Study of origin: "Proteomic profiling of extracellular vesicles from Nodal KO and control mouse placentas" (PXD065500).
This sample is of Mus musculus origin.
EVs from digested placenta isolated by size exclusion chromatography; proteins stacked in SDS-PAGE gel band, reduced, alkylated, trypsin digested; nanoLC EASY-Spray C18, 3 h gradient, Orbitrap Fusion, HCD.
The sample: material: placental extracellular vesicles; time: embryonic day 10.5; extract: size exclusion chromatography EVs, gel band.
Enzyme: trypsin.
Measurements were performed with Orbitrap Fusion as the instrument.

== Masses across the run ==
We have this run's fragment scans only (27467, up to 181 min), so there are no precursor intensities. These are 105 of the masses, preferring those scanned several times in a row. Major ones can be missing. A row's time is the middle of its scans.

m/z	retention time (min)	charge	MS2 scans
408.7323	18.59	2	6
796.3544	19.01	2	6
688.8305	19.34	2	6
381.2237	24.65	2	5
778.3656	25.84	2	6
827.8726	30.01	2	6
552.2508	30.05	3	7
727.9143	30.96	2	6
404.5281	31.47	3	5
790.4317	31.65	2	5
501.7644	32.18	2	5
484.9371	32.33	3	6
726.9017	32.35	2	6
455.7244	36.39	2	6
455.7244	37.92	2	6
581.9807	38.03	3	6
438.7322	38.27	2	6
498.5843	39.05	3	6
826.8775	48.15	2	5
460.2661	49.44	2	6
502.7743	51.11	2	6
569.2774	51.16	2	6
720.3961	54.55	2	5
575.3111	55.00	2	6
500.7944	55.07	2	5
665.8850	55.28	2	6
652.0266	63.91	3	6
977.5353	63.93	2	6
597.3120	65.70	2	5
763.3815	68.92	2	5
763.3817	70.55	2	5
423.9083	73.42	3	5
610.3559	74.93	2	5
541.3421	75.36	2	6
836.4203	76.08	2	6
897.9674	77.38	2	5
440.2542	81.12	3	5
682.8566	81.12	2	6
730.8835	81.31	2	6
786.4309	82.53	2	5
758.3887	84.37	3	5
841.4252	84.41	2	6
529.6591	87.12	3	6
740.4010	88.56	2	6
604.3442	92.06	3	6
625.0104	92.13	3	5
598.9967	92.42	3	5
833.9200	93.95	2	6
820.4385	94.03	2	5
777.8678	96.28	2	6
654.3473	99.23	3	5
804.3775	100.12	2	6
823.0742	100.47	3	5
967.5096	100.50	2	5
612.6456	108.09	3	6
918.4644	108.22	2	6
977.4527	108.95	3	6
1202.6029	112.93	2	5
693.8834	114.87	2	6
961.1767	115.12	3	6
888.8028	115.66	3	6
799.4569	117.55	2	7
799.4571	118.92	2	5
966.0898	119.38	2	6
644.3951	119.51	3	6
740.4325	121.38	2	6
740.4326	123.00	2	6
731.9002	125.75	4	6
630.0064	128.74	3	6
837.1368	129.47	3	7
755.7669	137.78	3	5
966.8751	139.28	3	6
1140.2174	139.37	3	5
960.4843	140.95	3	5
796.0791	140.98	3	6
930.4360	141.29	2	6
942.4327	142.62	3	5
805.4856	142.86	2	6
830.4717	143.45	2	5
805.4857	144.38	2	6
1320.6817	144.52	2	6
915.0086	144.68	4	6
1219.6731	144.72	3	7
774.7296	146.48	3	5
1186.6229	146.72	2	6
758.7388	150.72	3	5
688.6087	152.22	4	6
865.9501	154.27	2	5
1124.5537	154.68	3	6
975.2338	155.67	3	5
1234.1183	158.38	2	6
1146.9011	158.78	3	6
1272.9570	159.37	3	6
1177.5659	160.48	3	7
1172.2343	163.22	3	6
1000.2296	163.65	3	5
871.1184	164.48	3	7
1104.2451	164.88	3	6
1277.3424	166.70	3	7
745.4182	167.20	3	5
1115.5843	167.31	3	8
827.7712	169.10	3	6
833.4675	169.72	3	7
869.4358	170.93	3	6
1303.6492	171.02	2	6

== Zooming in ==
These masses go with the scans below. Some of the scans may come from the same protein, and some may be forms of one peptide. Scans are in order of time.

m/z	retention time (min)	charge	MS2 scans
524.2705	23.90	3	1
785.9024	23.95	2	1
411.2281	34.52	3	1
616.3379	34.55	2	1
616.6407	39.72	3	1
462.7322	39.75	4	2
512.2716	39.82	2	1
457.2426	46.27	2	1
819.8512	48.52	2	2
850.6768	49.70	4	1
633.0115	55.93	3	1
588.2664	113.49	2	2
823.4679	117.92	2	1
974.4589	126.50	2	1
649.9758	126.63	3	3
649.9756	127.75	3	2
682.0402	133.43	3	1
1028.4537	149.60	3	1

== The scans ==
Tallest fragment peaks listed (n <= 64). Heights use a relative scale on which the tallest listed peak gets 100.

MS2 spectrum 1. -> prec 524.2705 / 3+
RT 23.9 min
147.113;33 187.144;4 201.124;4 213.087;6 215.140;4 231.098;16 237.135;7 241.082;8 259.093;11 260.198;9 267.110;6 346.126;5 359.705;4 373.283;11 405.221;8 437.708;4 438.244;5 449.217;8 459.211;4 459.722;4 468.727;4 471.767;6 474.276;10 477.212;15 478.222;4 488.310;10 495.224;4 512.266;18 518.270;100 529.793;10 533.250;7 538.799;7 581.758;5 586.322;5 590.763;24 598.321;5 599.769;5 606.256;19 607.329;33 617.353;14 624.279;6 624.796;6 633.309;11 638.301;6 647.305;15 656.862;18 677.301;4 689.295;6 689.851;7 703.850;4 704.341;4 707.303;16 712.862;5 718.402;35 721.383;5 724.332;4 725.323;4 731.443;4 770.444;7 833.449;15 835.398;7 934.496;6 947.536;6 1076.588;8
Match: EEVHETKTEDLLK 99%
Source protein: Prolactin-3D1 (Prl3d1, P18121)
Fragment annotation:
mz,ion
147.113,y1
260.198,y2
373.283,y3
187.144,y3^2
488.310,y4
617.353,y5
718.402,y6
359.705,y6^2
474.276,y8^2
1076.588,y9
538.799,y9^2
607.329,y10^2
405.221,y10^3
656.862,y11^2
438.244,y11^3
721.383,y12^2
259.093,b2
495.224,b4
599.769,b10^2
529.793,y9-18^2
598.321,y10-18^2
241.082,b2-18
477.212,b4-18
606.256,b5-18
707.303,b6-18
835.398,b7-18
468.727,b8-18^2
533.250,b9-18^2
590.763,b10-18^2
647.305,b11-18^2
703.850,b12-18^2
704.341,b12-17^2
231.098,a2
518.270,parent-18^3
237.135,int(VH)
267.110,int(HE)
346.126,int(TED)
459.211,int(TEDL)
478.222,b4-18 M+1

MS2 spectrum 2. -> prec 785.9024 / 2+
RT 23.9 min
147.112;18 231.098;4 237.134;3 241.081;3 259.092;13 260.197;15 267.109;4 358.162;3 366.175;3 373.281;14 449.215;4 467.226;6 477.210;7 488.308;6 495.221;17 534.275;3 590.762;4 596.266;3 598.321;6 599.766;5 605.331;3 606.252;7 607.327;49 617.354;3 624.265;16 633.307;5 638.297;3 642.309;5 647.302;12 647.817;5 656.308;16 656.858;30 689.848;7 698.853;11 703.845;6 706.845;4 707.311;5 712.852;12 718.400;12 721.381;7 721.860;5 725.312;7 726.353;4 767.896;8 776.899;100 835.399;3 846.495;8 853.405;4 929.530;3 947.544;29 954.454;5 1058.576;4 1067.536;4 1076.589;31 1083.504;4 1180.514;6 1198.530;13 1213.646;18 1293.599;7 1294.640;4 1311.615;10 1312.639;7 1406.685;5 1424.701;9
The same neutral mass as scan 1, in a different charge state and at about the same time. Recurring here: that scan's y3, y4, y5, y6, y9, y10^2, y11^2 and y12^2.
Match: EEVHETKTEDLLK 99%
Source protein: Prolactin-3D1 (Prl3d1, P18121)
Fragment annotation:
mz,ion
147.112,y1
260.197,y2
373.281,y3
488.308,y4
617.354,y5
718.400,y6
846.495,y7
947.544,y8
1076.589,y9
1213.646,y10
607.327,y10^2
656.858,y11^2
721.381,y12^2
259.092,b2
358.162,b3
495.221,b4
624.265,b5
725.312,b6
853.405,b7
954.454,b8
1083.504,b9
1198.530,b10
599.766,b10^2
1311.615,b11
656.308,b11^2
1424.701,b12
712.852,b12^2
929.530,y8-18
1058.576,y9-18
598.321,y10-18^2
241.081,b2-18
477.210,b4-18
606.252,b5-18
835.399,b7-18
1180.514,b10-18
590.762,b10-18^2
1293.599,b11-18
647.302,b11-18^2
1406.685,b12-18
703.845,b12-18^2
231.098,a2
467.226,a4
596.266,a5
776.899,parent-18^2
237.134,int(VH)
267.109,int(HE)
366.175,int(EVH)
1312.639,b11 M+1

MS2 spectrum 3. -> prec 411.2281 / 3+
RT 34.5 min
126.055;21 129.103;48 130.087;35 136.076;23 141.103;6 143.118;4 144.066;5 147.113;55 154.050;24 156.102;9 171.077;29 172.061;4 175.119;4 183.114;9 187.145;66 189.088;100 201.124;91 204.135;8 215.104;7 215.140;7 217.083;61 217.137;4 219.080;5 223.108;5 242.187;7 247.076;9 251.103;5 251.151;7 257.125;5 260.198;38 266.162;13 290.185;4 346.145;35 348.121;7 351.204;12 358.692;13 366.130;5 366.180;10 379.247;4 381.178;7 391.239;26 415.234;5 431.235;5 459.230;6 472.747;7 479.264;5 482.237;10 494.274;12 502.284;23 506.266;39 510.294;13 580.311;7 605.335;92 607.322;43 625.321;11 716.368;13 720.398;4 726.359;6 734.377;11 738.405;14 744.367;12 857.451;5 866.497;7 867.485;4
Match: DIHKIDSYIK 99%
Source protein: Prolactin-3D1 (Prl3d1, P18121)
Fragment annotation:
mz,ion
147.113,y1
260.198,y2
510.294,y4
625.321,y5
738.405,y6
866.497,y7
502.284,y8^2
366.180,b3
494.274,b4
129.103,y1-18
130.087,y1-17
242.187,y2-18
720.398,y6-18
201.124,a2
348.121,int(DSY-18)
366.130,int(DSY)
379.247,int(IHK)
136.076,imm Y

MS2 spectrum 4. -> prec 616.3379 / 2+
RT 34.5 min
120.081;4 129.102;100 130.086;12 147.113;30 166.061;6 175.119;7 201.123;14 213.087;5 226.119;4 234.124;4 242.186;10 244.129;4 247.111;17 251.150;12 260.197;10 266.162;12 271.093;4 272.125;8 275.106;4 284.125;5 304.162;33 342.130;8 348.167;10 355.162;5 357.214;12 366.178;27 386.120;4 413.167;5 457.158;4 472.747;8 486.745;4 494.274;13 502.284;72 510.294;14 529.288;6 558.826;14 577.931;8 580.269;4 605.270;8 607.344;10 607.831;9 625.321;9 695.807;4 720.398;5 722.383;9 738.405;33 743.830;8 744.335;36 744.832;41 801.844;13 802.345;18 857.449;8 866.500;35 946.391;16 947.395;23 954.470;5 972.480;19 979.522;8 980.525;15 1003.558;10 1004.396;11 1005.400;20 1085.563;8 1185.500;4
The same neutral mass as scan 3, at another charge and at about the same time. The peaks in common include that scan's b4, y1, y2, y4, y5, y6, y7 and y8^2.
Match: DIHKIDSYIK 99%
Source protein: Prolactin-3D1 (Prl3d1, P18121)
Fragment annotation:
mz,ion
147.113,y1
260.197,y2
510.294,y4
625.321,y5
738.405,y6
866.500,y7
1003.558,y8
502.284,y8^2
558.826,y9^2
366.178,b3
494.274,b4
722.383,b6
972.480,b8
486.745,b8^2
1085.563,b9
129.102,y1-18
130.086,y1-17
242.186,y2-18
304.162,y5-18^2
720.398,y6-18
348.167,b3-18
954.470,b8-18
201.123,a2
607.831,parent-17^2
251.150,int(IH)
266.162,int(HK)
357.214,int(KID)

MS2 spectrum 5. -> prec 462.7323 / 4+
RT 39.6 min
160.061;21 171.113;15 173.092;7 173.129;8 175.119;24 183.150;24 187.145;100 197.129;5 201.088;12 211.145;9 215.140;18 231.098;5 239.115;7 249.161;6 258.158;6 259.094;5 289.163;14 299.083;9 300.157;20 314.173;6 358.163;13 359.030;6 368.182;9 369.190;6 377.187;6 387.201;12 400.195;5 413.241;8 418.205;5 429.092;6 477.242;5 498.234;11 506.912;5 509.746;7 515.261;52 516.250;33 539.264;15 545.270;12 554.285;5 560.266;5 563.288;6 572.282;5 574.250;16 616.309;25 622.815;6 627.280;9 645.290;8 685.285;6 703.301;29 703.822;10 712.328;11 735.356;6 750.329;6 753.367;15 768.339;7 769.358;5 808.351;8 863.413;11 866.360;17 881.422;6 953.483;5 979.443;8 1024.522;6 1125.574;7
Match: TLPLC[+58.0055]HTASIHTPENR 90%
Source protein: Prolactin-3D1 (Prl3d1, P18121)
Fragment annotation:
mz,ion
175.119,y1
289.163,y2
418.205,y3
515.261,y4
616.309,y5
753.367,y6
377.187,y6^2
953.483,y8
477.242,y8^2
1024.522,y9
1125.574,y10
563.288,y10^2
712.328,y12^2
545.270,y14^3
215.140,b2
400.195,y3-18
498.234,y4-17
735.356,y6-18
368.182,y6-18^2
554.285,y10-18^2
622.815,y11-18^2
197.129,b2-18
187.145,a2
173.092,int(TA)
183.150,int(LP-28)
211.145,int(LP)
239.115,int(HT)
299.083,int(C[+58.0055]H)

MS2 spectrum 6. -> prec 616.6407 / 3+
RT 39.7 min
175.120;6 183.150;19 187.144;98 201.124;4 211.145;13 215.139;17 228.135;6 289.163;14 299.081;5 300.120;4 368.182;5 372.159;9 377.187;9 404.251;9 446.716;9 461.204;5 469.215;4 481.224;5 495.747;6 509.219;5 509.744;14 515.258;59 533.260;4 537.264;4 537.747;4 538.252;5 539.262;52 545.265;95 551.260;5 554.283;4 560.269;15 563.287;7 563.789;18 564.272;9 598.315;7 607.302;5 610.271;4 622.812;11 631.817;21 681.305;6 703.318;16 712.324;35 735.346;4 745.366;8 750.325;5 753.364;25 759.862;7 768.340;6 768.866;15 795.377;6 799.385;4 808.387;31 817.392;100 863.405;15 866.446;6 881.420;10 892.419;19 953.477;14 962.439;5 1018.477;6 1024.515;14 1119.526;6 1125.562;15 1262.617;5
The same neutral mass as scan 5, at another charge and at about the same time. Shared peaks include that scan's y6, y6^2, y8, y9, y10, y10^2, y12^2 and y14^3.
Match: TLPLC[+58.0055]HTASIHTPENR 90%
Source protein: Prolactin-3D1 (Prl3d1, P18121)
Fragment annotation:
mz,ion
175.120,y1
289.163,y2
515.258,y4
753.364,y6
377.187,y6^2
866.446,y7
953.477,y8
1024.515,y9
1125.562,y10
563.287,y10^2
1262.617,y11
631.817,y11^2
712.324,y12^2
768.866,y13^2
817.392,y14^2
545.265,y14^3
215.139,b2
368.182,y6-18^2
554.283,y10-18^2
622.812,y11-18^2
703.318,y12-18^2
759.862,y13-18^2
808.387,y14-18^2
187.144,a2
183.150,int(LP-28)
201.124,int(SI)
211.145,int(LP)
299.081,int(C[+58.0055]H)
372.159,int(PLC[+58.0055])
509.219,int(PLC[+58.0055]H)
610.271,int(PLC[+58.0055]HT)
681.305,int(PLC[+58.0055]HTA)

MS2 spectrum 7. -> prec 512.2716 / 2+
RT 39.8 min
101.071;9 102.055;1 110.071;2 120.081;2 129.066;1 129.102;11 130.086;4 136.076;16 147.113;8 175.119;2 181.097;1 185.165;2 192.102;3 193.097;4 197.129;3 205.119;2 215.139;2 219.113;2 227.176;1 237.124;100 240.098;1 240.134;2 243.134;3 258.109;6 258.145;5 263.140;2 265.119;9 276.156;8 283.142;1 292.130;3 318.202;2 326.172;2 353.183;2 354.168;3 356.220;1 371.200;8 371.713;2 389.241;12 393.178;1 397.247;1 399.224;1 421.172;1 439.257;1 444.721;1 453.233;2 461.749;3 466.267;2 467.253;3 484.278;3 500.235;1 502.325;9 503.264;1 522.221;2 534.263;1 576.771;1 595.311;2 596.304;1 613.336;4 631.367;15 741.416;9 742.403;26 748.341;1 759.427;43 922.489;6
Match: TYQEILEK 99%
Source protein: Alpha-fetoprotein (Afp, P02772)
Fragment annotation:
mz,ion
147.113,y1
276.156,y2
389.241,y3
502.325,y4
631.367,y5
759.427,y6
922.489,y7
461.749,y7^2
265.119,b2
393.178,b3
522.221,b4
129.102,y1-18
130.086,y1-17
258.145,y2-18
741.416,y6-18
742.403,y6-17
453.233,y7-17^2
237.124,a2
503.264,parent-18^2
215.139,int(EI-28)
227.176,int(IL)
240.098,int(QE-18)
243.134,int(EI)
258.109,int(QE)
292.130,int(YQ)
356.220,int(EIL)
421.172,int(YQE)
484.278,int(QEIL)
534.263,int(YQEI)
101.071,imm Q
102.055,imm E
136.076,imm Y

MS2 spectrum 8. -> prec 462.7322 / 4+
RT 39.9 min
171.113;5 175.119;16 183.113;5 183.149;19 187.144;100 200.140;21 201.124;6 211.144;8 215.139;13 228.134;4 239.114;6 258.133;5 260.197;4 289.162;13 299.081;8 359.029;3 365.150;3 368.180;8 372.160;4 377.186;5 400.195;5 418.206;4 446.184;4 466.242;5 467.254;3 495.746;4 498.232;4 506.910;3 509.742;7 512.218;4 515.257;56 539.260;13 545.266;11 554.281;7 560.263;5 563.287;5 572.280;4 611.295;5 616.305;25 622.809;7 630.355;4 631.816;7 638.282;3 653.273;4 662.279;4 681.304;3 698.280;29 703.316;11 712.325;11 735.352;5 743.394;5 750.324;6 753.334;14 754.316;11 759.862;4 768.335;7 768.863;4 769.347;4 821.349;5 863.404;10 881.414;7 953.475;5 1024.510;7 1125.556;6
The same precursor as scan 5 and at about the same time. The peaks in common include that scan's y5, y6^2, y8, y9, y10, y10^2, y12^2 and y14^3.
Match: TLPLC[+58.0055]HTASIHTPENR 90%
Source protein: Prolactin-3D1 (Prl3d1, P18121)
Fragment annotation:
mz,ion
175.119,y1
289.162,y2
418.206,y3
515.257,y4
258.133,y4^2
616.305,y5
377.186,y6^2
953.475,y8
1024.510,y9
1125.556,y10
563.287,y10^2
631.816,y11^2
712.325,y12^2
768.863,y13^2
545.266,y14^3
215.139,b2
400.195,y3-18
498.232,y4-17
735.352,y6-18
368.180,y6-18^2
554.281,y10-18^2
622.809,y11-18^2
703.316,y12-18^2
759.862,y13-18^2
187.144,a2
183.113,int(SI-18)
183.149,int(LP-28)
201.124,int(SI)
211.144,int(LP)
239.114,int(HT)
299.081,int(C[+58.0055]H)
372.160,int(PLC[+58.0055])
681.304,int(PLC[+58.0055]HTA)

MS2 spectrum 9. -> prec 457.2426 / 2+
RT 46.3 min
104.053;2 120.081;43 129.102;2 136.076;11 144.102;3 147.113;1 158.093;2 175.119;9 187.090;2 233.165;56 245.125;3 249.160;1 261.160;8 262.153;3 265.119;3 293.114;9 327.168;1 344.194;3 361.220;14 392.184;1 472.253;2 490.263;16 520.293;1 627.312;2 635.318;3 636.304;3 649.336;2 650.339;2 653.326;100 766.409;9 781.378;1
Match: FIYEVSR 99%
Source protein: Alpha-fetoprotein (Afp, P02772)
Fragment annotation:
mz,ion
175.119,y1
262.153,y2
361.220,y3
490.263,y4
653.326,y5
327.168,y5^2
766.409,y6
261.160,b2
158.093,y1-17
245.125,y2-17
344.194,y3-17
472.253,y4-18
635.318,y5-18
636.304,y5-17
233.165,a2
265.119,int(YE-28)
293.114,int(YE)
392.184,int(YEV)
120.081,imm F
136.076,imm Y

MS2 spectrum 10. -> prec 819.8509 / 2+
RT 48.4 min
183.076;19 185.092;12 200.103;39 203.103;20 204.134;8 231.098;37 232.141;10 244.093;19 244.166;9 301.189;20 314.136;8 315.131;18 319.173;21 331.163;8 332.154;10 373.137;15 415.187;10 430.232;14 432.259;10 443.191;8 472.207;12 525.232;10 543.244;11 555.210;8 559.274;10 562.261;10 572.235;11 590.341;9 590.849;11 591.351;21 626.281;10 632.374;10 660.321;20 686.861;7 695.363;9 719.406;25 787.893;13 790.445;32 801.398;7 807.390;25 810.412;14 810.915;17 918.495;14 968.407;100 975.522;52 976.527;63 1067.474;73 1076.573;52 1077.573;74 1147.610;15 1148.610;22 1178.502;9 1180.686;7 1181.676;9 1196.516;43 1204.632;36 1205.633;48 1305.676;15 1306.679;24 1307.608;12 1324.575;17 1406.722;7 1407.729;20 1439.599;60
Match: AQDQEVC[+58.0055]FTEEGPK 90%
Source protein: Alpha-fetoprotein (Afp, P02772)
Fragment annotation:
mz,ion
244.166,y2
301.189,y3
430.232,y4
559.274,y5
660.321,y6
807.390,y7
968.407,y8
1067.474,y9
1196.516,y10
1324.575,y11
1439.599,y12
200.103,b2
315.131,b3
443.191,b4
572.235,b5
525.232,y9-18^2
1178.502,y10-18
183.076,b2-17
555.210,b5-17
373.137,int(DQE)
472.207,int(DQEV)

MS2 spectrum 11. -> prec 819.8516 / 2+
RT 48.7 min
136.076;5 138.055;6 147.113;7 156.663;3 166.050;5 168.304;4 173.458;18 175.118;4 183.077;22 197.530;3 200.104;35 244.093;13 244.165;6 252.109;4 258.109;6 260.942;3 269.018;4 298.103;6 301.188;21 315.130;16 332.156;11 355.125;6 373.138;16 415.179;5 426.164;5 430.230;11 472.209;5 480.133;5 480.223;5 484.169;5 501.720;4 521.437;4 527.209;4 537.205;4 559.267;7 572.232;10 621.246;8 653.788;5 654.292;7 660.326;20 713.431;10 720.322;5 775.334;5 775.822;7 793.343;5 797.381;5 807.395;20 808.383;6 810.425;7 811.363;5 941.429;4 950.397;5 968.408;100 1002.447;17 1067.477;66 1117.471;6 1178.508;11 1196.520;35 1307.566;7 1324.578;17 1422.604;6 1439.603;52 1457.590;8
The same precursor as scan 10 and at about the same time. Recurring here: scan 10's y5, y6, y7, y8, y9, y10, y11 and y12.
Match: AQDQEVC[+58.0055]FTEEGPK 90%
Source protein: Alpha-fetoprotein (Afp, P02772)
Fragment annotation:
mz,ion
147.113,y1
244.165,y2
301.188,y3
430.230,y4
559.267,y5
660.326,y6
807.395,y7
968.408,y8
1067.477,y9
1196.520,y10
1324.578,y11
1439.603,y12
200.104,b2
315.130,b3
572.232,b5
950.397,y8-18
1178.508,y10-18
1307.566,y11-17
653.788,y11-18^2
775.334,y13-18^2
775.822,y13-17^2
183.077,b2-17
298.103,b3-17
426.164,b4-17
244.093,int(QD)
258.109,int(QE)
355.125,int(DQE-18)
373.138,int(DQE)
472.209,int(DQEV)
537.205,int(EVC[+58.0055]F)
654.292,y11-18^2 M+1

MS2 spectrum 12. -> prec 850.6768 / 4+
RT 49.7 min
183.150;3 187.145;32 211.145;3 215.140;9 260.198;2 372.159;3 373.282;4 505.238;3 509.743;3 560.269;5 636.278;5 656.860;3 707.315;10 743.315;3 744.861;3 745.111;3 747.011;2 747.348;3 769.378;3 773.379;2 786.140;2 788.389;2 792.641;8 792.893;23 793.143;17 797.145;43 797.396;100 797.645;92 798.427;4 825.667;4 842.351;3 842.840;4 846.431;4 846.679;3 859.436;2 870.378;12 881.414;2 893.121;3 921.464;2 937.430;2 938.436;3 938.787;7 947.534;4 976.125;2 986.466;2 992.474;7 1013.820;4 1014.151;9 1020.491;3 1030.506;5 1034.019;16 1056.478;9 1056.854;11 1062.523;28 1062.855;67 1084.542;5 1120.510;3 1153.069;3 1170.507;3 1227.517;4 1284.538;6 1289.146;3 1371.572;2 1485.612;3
Relative to scan 6, this peptide measures about 1551.78 Da heavier. The peaks in common include scan 6's b2. Shifted by that mass, divided by the ion's charge: that scan's y6^2 to 1153.069 (y19^2 here), y14^3 to 1062.523 (y27^3 here).
Match: TLPLC[+58.0055]HTASIHTPENREEVHETKTEDLLK 90%
Source protein: Prolactin-3D1 (Prl3d1, P18121)
Fragment annotation:
mz,ion
260.198,y2
373.282,y3
187.145,y3^2
947.534,y8
656.860,y11^2
1034.019,y17^2
1084.542,y18^2
1153.069,y19^2
859.436,y22^3
893.121,y23^3
992.474,y25^3
1062.523,y27^3
797.145,y27^4
215.140,b2
846.431,parent-17^4
372.159,int(PLC[+58.0055])
797.396,y27^4 M+1
797.645,y27^4 M+2
846.679,parent-17^4 M+1
1062.855,y27^3 M+1

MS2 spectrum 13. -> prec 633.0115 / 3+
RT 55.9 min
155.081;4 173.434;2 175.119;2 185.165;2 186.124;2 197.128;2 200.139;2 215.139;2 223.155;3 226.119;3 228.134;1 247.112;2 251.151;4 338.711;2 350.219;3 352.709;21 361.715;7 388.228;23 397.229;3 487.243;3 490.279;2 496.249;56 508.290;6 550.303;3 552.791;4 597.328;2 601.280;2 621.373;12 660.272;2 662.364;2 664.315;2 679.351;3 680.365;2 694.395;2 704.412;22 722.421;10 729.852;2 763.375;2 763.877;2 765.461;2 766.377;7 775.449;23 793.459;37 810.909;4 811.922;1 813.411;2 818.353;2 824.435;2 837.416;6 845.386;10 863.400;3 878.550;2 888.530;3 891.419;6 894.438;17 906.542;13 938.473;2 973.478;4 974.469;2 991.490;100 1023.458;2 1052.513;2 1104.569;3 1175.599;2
Match: HLVSALTALPGASESMGKK 99%
Source protein: Prolactin-3D1 (Prl3d1, P18121)
Fragment annotation:
mz,ion
550.303,y5
679.351,y6
766.377,y7
837.416,y8
894.438,y9
991.490,y10
496.249,y10^2
1104.569,y11
552.791,y11^2
251.151,b2
350.219,b3
508.290,b5
621.373,b6
722.421,b7
361.715,b7^2
793.459,b8
397.229,b8^2
906.542,b9
811.922,b17^2
973.478,y10-18
974.469,y10-17
487.243,y10-18^2
490.279,b5-18
704.412,b7-18
352.709,b7-18^2
775.449,b8-18
388.228,b8-18^2
888.530,b9-18
223.155,a2
765.461,a8
878.550,a9
155.081,int(PG)
186.124,int(GK)
197.128,int(LT-18)
215.139,int(LT)
226.119,int(PGA)
680.365,y6 M+1

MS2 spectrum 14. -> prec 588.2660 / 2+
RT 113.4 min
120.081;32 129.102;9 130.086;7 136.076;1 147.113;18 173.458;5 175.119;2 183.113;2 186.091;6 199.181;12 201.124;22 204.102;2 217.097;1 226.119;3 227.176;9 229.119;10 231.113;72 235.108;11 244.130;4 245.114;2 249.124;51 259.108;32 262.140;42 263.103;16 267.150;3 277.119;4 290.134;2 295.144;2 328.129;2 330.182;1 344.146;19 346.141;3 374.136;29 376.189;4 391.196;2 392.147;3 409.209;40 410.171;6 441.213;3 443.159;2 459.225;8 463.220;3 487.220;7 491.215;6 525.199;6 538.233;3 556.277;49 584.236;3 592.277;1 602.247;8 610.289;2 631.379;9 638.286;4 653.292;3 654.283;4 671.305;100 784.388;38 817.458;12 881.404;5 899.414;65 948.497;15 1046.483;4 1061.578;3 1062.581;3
Match: EFDLDFFDK 99%
Source protein: Prolactin-3D1 (Prl3d1, P18121)
Fragment annotation:
mz,ion
147.113,y1
262.140,y2
409.209,y3
556.277,y4
671.305,y5
784.388,y6
899.414,y7
1046.483,y8
277.119,b2
392.147,b3
129.102,y1-18
130.086,y1-17
244.130,y2-18
245.114,y2-17
391.196,y3-18
653.292,y5-18
654.283,y5-17
881.404,y7-18
259.108,b2-18
374.136,b3-18
487.220,b4-18
602.247,b5-18
249.124,a2
201.124,int(DL-28)
229.119,int(DL)
235.108,int(FD-28)
263.103,int(FD)
267.150,int(FF-28)
295.144,int(FF)
344.146,int(DLD)
376.189,int(FDL)
410.171,int(DFF)
491.215,int(FDLD)
525.199,int(DFFD)
120.081,imm F

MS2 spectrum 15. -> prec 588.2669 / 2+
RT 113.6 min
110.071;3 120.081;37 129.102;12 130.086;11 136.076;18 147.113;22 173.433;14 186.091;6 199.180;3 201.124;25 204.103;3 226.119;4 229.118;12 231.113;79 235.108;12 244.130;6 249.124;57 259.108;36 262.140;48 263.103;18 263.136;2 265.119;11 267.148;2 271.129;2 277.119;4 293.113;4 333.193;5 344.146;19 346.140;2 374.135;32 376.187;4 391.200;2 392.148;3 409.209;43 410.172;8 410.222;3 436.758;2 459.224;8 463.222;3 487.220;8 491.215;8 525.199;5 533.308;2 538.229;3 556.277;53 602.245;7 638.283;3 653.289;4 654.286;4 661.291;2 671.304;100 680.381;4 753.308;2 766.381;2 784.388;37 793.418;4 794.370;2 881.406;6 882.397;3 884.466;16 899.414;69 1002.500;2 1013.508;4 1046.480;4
Same precursor as scan 14 and at about the same time. Shared peaks include scan 14's y1, y2, y3, y4, y5, y6, y7 and y8.
Match: EFDLDFFDK 99%
Source protein: Prolactin-3D1 (Prl3d1, P18121)
Fragment annotation:
mz,ion
147.113,y1
262.140,y2
409.209,y3
556.277,y4
671.304,y5
784.388,y6
899.414,y7
1046.480,y8
277.119,b2
392.148,b3
129.102,y1-18
130.086,y1-17
244.130,y2-18
391.200,y3-18
653.289,y5-18
766.381,y6-18
881.406,y7-18
882.397,y7-17
259.108,b2-18
374.135,b3-18
487.220,b4-18
602.245,b5-18
249.124,a2
201.124,int(DL-28)
229.118,int(DL)
235.108,int(FD-28)
263.103,int(FD)
344.146,int(DLD)
376.187,int(FDL)
410.172,int(DFF)
491.215,int(FDLD)
525.199,int(DFFD)
120.081,imm F

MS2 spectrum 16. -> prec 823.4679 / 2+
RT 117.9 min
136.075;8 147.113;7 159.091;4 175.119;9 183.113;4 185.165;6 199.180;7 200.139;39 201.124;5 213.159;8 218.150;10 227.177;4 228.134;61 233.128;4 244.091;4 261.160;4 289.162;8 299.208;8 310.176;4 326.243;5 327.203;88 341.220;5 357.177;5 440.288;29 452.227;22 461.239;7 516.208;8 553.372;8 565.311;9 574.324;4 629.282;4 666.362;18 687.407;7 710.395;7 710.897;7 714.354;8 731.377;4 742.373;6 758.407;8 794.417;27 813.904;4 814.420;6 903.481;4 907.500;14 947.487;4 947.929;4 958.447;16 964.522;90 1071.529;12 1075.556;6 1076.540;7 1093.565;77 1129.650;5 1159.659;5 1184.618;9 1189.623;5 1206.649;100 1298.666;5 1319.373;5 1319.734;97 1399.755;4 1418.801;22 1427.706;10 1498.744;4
Match: NLVILEGLQTIYNR 99%
Source protein: Prolactin-3D1 (Prl3d1, P18121)
Fragment annotation:
mz,ion
175.119,y1
289.162,y2
452.227,y3
565.311,y4
666.362,y5
794.417,y6
907.500,y7
964.522,y8
1093.565,y9
1206.649,y10
1319.734,y11
1418.801,y12
228.134,b2
327.203,b3
440.288,b4
553.372,b5
1075.556,y9-18
1076.540,y9-17
1189.623,y10-17
310.176,b3-17
200.139,a2
299.208,a3
185.165,int(LV-28)
199.180,int(IL-28)
213.159,int(LV)
227.177,int(IL)
326.243,int(LVI)
136.075,imm Y

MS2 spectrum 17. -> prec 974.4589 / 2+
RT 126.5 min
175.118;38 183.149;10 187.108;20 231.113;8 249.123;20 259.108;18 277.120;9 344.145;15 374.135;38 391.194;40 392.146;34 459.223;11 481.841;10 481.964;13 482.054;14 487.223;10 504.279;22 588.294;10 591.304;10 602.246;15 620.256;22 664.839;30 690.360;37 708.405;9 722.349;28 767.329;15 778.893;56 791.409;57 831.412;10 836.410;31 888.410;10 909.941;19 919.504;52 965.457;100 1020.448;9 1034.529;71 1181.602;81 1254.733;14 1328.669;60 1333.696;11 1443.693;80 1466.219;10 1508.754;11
Against scan 15, this peptide measures about 772.38 Da heavier. Recurring here: that scan's b2 and b3. Shifted by that mass: scan 15's y1 to 919.504 (y7 here), y2 to 1034.529 (y8 here), y3 to 1181.602 (y9 here), y4 to 1328.669 (y10 here), y5 to 1443.693 (y11 here).
Match: EFDLDFFDKTWITDR 99%
Source protein: Prolactin-3D1 (Prl3d1, P18121)
Fragment annotation:
mz,ion
175.118,y1
391.194,y3
504.279,y4
690.360,y5
791.409,y6
919.504,y7
1034.529,y8
1181.602,y9
591.304,y9^2
1328.669,y10
664.839,y10^2
1443.693,y11
722.349,y11^2
778.893,y12^2
836.410,y13^2
909.941,y14^2
277.120,b2
392.146,b3
620.256,b5
767.329,b6
259.108,b2-18
374.135,b3-18
487.223,b4-18
602.246,b5-18
249.123,a2
965.457,parent-18^2
344.145,int(DLD)

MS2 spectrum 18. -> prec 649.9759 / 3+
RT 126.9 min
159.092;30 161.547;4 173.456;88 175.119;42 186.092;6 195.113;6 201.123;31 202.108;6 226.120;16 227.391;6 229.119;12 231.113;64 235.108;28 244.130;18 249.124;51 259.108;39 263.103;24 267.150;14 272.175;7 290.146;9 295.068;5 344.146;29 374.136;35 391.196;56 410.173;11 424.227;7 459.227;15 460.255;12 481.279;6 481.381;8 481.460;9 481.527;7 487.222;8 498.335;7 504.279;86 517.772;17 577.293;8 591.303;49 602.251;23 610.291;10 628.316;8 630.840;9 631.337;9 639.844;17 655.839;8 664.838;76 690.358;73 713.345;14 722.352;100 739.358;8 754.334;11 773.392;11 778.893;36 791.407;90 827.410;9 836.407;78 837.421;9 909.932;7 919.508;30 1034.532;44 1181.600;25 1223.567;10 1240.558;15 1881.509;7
The same neutral mass as scan 17, in a different charge state and at about the same time. Recurring here: that scan's y7, y8, y9, y9^2, y10^2, y11^2, y12^2 and y13^2.
Match: EFDLDFFDKTWITDR 99%
Source protein: Prolactin-3D1 (Prl3d1, P18121)
Fragment annotation:
mz,ion
175.119,y1
290.146,y2
391.196,y3
504.279,y4
690.358,y5
791.407,y6
919.508,y7
460.255,y7^2
1034.532,y8
517.772,y8^2
1181.600,y9
591.303,y9^2
664.838,y10^2
722.352,y11^2
778.893,y12^2
836.407,y13^2
244.130,y4-17^2
773.392,y6-18
713.345,y11-18^2
259.108,b2-18
374.136,b3-18
487.222,b4-18
602.251,b5-18
1240.558,b10-18
249.124,a2
201.123,int(DL-28)
229.119,int(DL)
235.108,int(FD-28)
263.103,int(FD)
344.146,int(DLD)
410.173,int(DFF)
159.092,imm W

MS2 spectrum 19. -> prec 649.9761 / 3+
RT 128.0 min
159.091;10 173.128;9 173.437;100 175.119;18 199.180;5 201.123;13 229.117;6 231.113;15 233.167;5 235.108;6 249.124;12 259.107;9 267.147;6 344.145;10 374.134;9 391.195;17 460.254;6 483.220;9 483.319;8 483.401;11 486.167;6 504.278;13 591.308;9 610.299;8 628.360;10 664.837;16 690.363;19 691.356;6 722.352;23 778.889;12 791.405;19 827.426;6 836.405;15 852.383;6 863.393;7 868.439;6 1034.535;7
Same precursor as scan 18. Recurring here: that scan's y6, y7^2, y8, y9^2, y10^2, y11^2, y12^2 and y13^2.
Match: EFDLDFFDKTWITDR 99%
Source protein: Prolactin-3D1 (Prl3d1, P18121)
Fragment annotation:
mz,ion
175.119,y1
391.195,y3
504.278,y4
690.363,y5
791.405,y6
460.254,y7^2
1034.535,y8
591.308,y9^2
664.837,y10^2
722.352,y11^2
778.889,y12^2
836.405,y13^2
259.107,b2-18
374.134,b3-18
249.124,a2
201.123,int(DL-28)
229.117,int(DL)
344.145,int(DLD)
159.091,imm W
691.356,y5 M+1

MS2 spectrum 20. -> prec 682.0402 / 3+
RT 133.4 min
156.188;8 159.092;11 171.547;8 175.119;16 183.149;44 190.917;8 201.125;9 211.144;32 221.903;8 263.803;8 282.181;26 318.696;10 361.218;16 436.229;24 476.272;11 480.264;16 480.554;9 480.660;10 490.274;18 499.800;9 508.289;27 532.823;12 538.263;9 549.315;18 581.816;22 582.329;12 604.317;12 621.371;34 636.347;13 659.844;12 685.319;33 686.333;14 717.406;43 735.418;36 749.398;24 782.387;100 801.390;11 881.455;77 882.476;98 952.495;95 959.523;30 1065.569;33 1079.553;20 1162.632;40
Match: AQHVLSVFPLAVC[+58.0055]IFSVR 90%
Source protein: Ceramide synthase 5 (Cers5, Q9D6K9)
Fragment annotation:
mz,ion
175.119,y1
361.218,y3
508.289,y4
621.371,y5
782.387,y6
881.455,y7
952.495,y8
1065.569,y9
1162.632,y10
581.816,y10^2
436.229,b4
549.315,b5
636.347,b6
735.418,b7
882.476,b8
490.274,b9^2
582.329,b11^2
717.406,b7-18
183.149,int(PL-28)
201.125,int(LS)
211.144,int(PL)
282.181,int(PLA)

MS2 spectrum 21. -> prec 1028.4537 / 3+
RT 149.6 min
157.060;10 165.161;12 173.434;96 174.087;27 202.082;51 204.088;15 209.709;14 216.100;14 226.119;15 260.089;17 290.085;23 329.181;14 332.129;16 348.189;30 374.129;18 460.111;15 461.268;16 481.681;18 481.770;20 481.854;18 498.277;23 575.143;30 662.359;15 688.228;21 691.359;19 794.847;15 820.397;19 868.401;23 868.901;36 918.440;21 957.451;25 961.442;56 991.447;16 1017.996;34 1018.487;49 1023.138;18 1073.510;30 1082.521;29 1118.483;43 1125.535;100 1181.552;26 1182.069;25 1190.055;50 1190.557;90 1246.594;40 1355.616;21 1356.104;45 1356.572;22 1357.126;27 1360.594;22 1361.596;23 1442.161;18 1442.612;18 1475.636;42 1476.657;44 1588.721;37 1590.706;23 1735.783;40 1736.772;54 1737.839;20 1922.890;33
Match: NSGDGC[+58.0055]LESQLSVFLDEIC[+58.0055]HETELSNK 90%
Source protein: Alpha-fetoprotein (Afp, P02772)
Fragment annotation:
mz,ion
348.189,y3
461.268,y4
691.359,y6
820.397,y7
957.451,y8
1118.483,y9
1360.594,y11
1475.636,y12
1588.721,y13
794.847,y13^2
1735.783,y14
868.401,y14^2
961.442,y16^2
1017.996,y17^2
1125.535,y19^2
1190.055,y20^2
1246.594,y21^2
1355.616,y23^2
202.082,b2
374.129,b4
1073.510,y18-17^2
1181.552,y20-17^2
1476.657,y26-17^2
575.143,b6-17
688.228,b7-17
1590.706,b15-18
174.087,a2
216.100,int(SQ)
260.089,int(SGD)
329.181,int(SQL)
332.129,int(GC[+58.0055]L)
868.901,y14^2 M+1
1018.487,y17^2 M+1
1182.069,y20-17^2 M+1
1190.557,y20^2 M+1
1356.104,y23^2 M+1
1361.596,y11 M+1
1736.772,y14 M+1

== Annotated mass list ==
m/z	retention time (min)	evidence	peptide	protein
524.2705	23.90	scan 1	EEVHETKTEDLLK	Prl3d1
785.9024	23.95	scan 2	EEVHETKTEDLLK	Prl3d1
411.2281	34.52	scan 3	DIHKIDSYIK	Prl3d1
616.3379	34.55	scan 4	DIHKIDSYIK	Prl3d1
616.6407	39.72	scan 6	TLPLC[+58.0055]HTASIHTPENR	Prl3d1
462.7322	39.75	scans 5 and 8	TLPLC[+58.0055]HTASIHTPENR	Prl3d1
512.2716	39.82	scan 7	TYQEILEK	Afp
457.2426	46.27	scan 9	FIYEVSR	Afp
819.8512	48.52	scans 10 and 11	AQDQEVC[+58.0055]FTEEGPK	Afp
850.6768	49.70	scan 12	TLPLC[+58.0055]HTASIHTPENREEVHETKTEDLLK	Prl3d1
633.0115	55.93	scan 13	HLVSALTALPGASESMGKK	Prl3d1
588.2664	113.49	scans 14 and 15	EFDLDFFDK	Prl3d1
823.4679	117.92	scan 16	NLVILEGLQTIYNR	Prl3d1
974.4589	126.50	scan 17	EFDLDFFDKTWITDR	Prl3d1
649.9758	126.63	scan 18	EFDLDFFDKTWITDR	Prl3d1
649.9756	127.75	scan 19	EFDLDFFDKTWITDR	Prl3d1
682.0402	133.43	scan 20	AQHVLSVFPLAVC[+58.0055]IFSVR	Cers5
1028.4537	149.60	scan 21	NSGDGC[+58.0055]LESQLSVFLDEIC[+58.0055]HETELSNK	Afp

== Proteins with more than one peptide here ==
- Scans 1, 2, 3, 4, 5, 6, 8, 12, 13, 14, 15, 16, 17, 18 and 19: 8 peptides of Prolactin-3D1 (Prl3d1, P18121). These scans cover residues 62-105, 120-138, 146-159 and 203-212 of its 224 residues.
- Scans 7, 9, 10, 11 and 21: 4 peptides of Alpha-fetoprotein (Afp, P02772). These scans cover residues 77-103, 158-164, 372-379 and 581-594 of its 605 residues.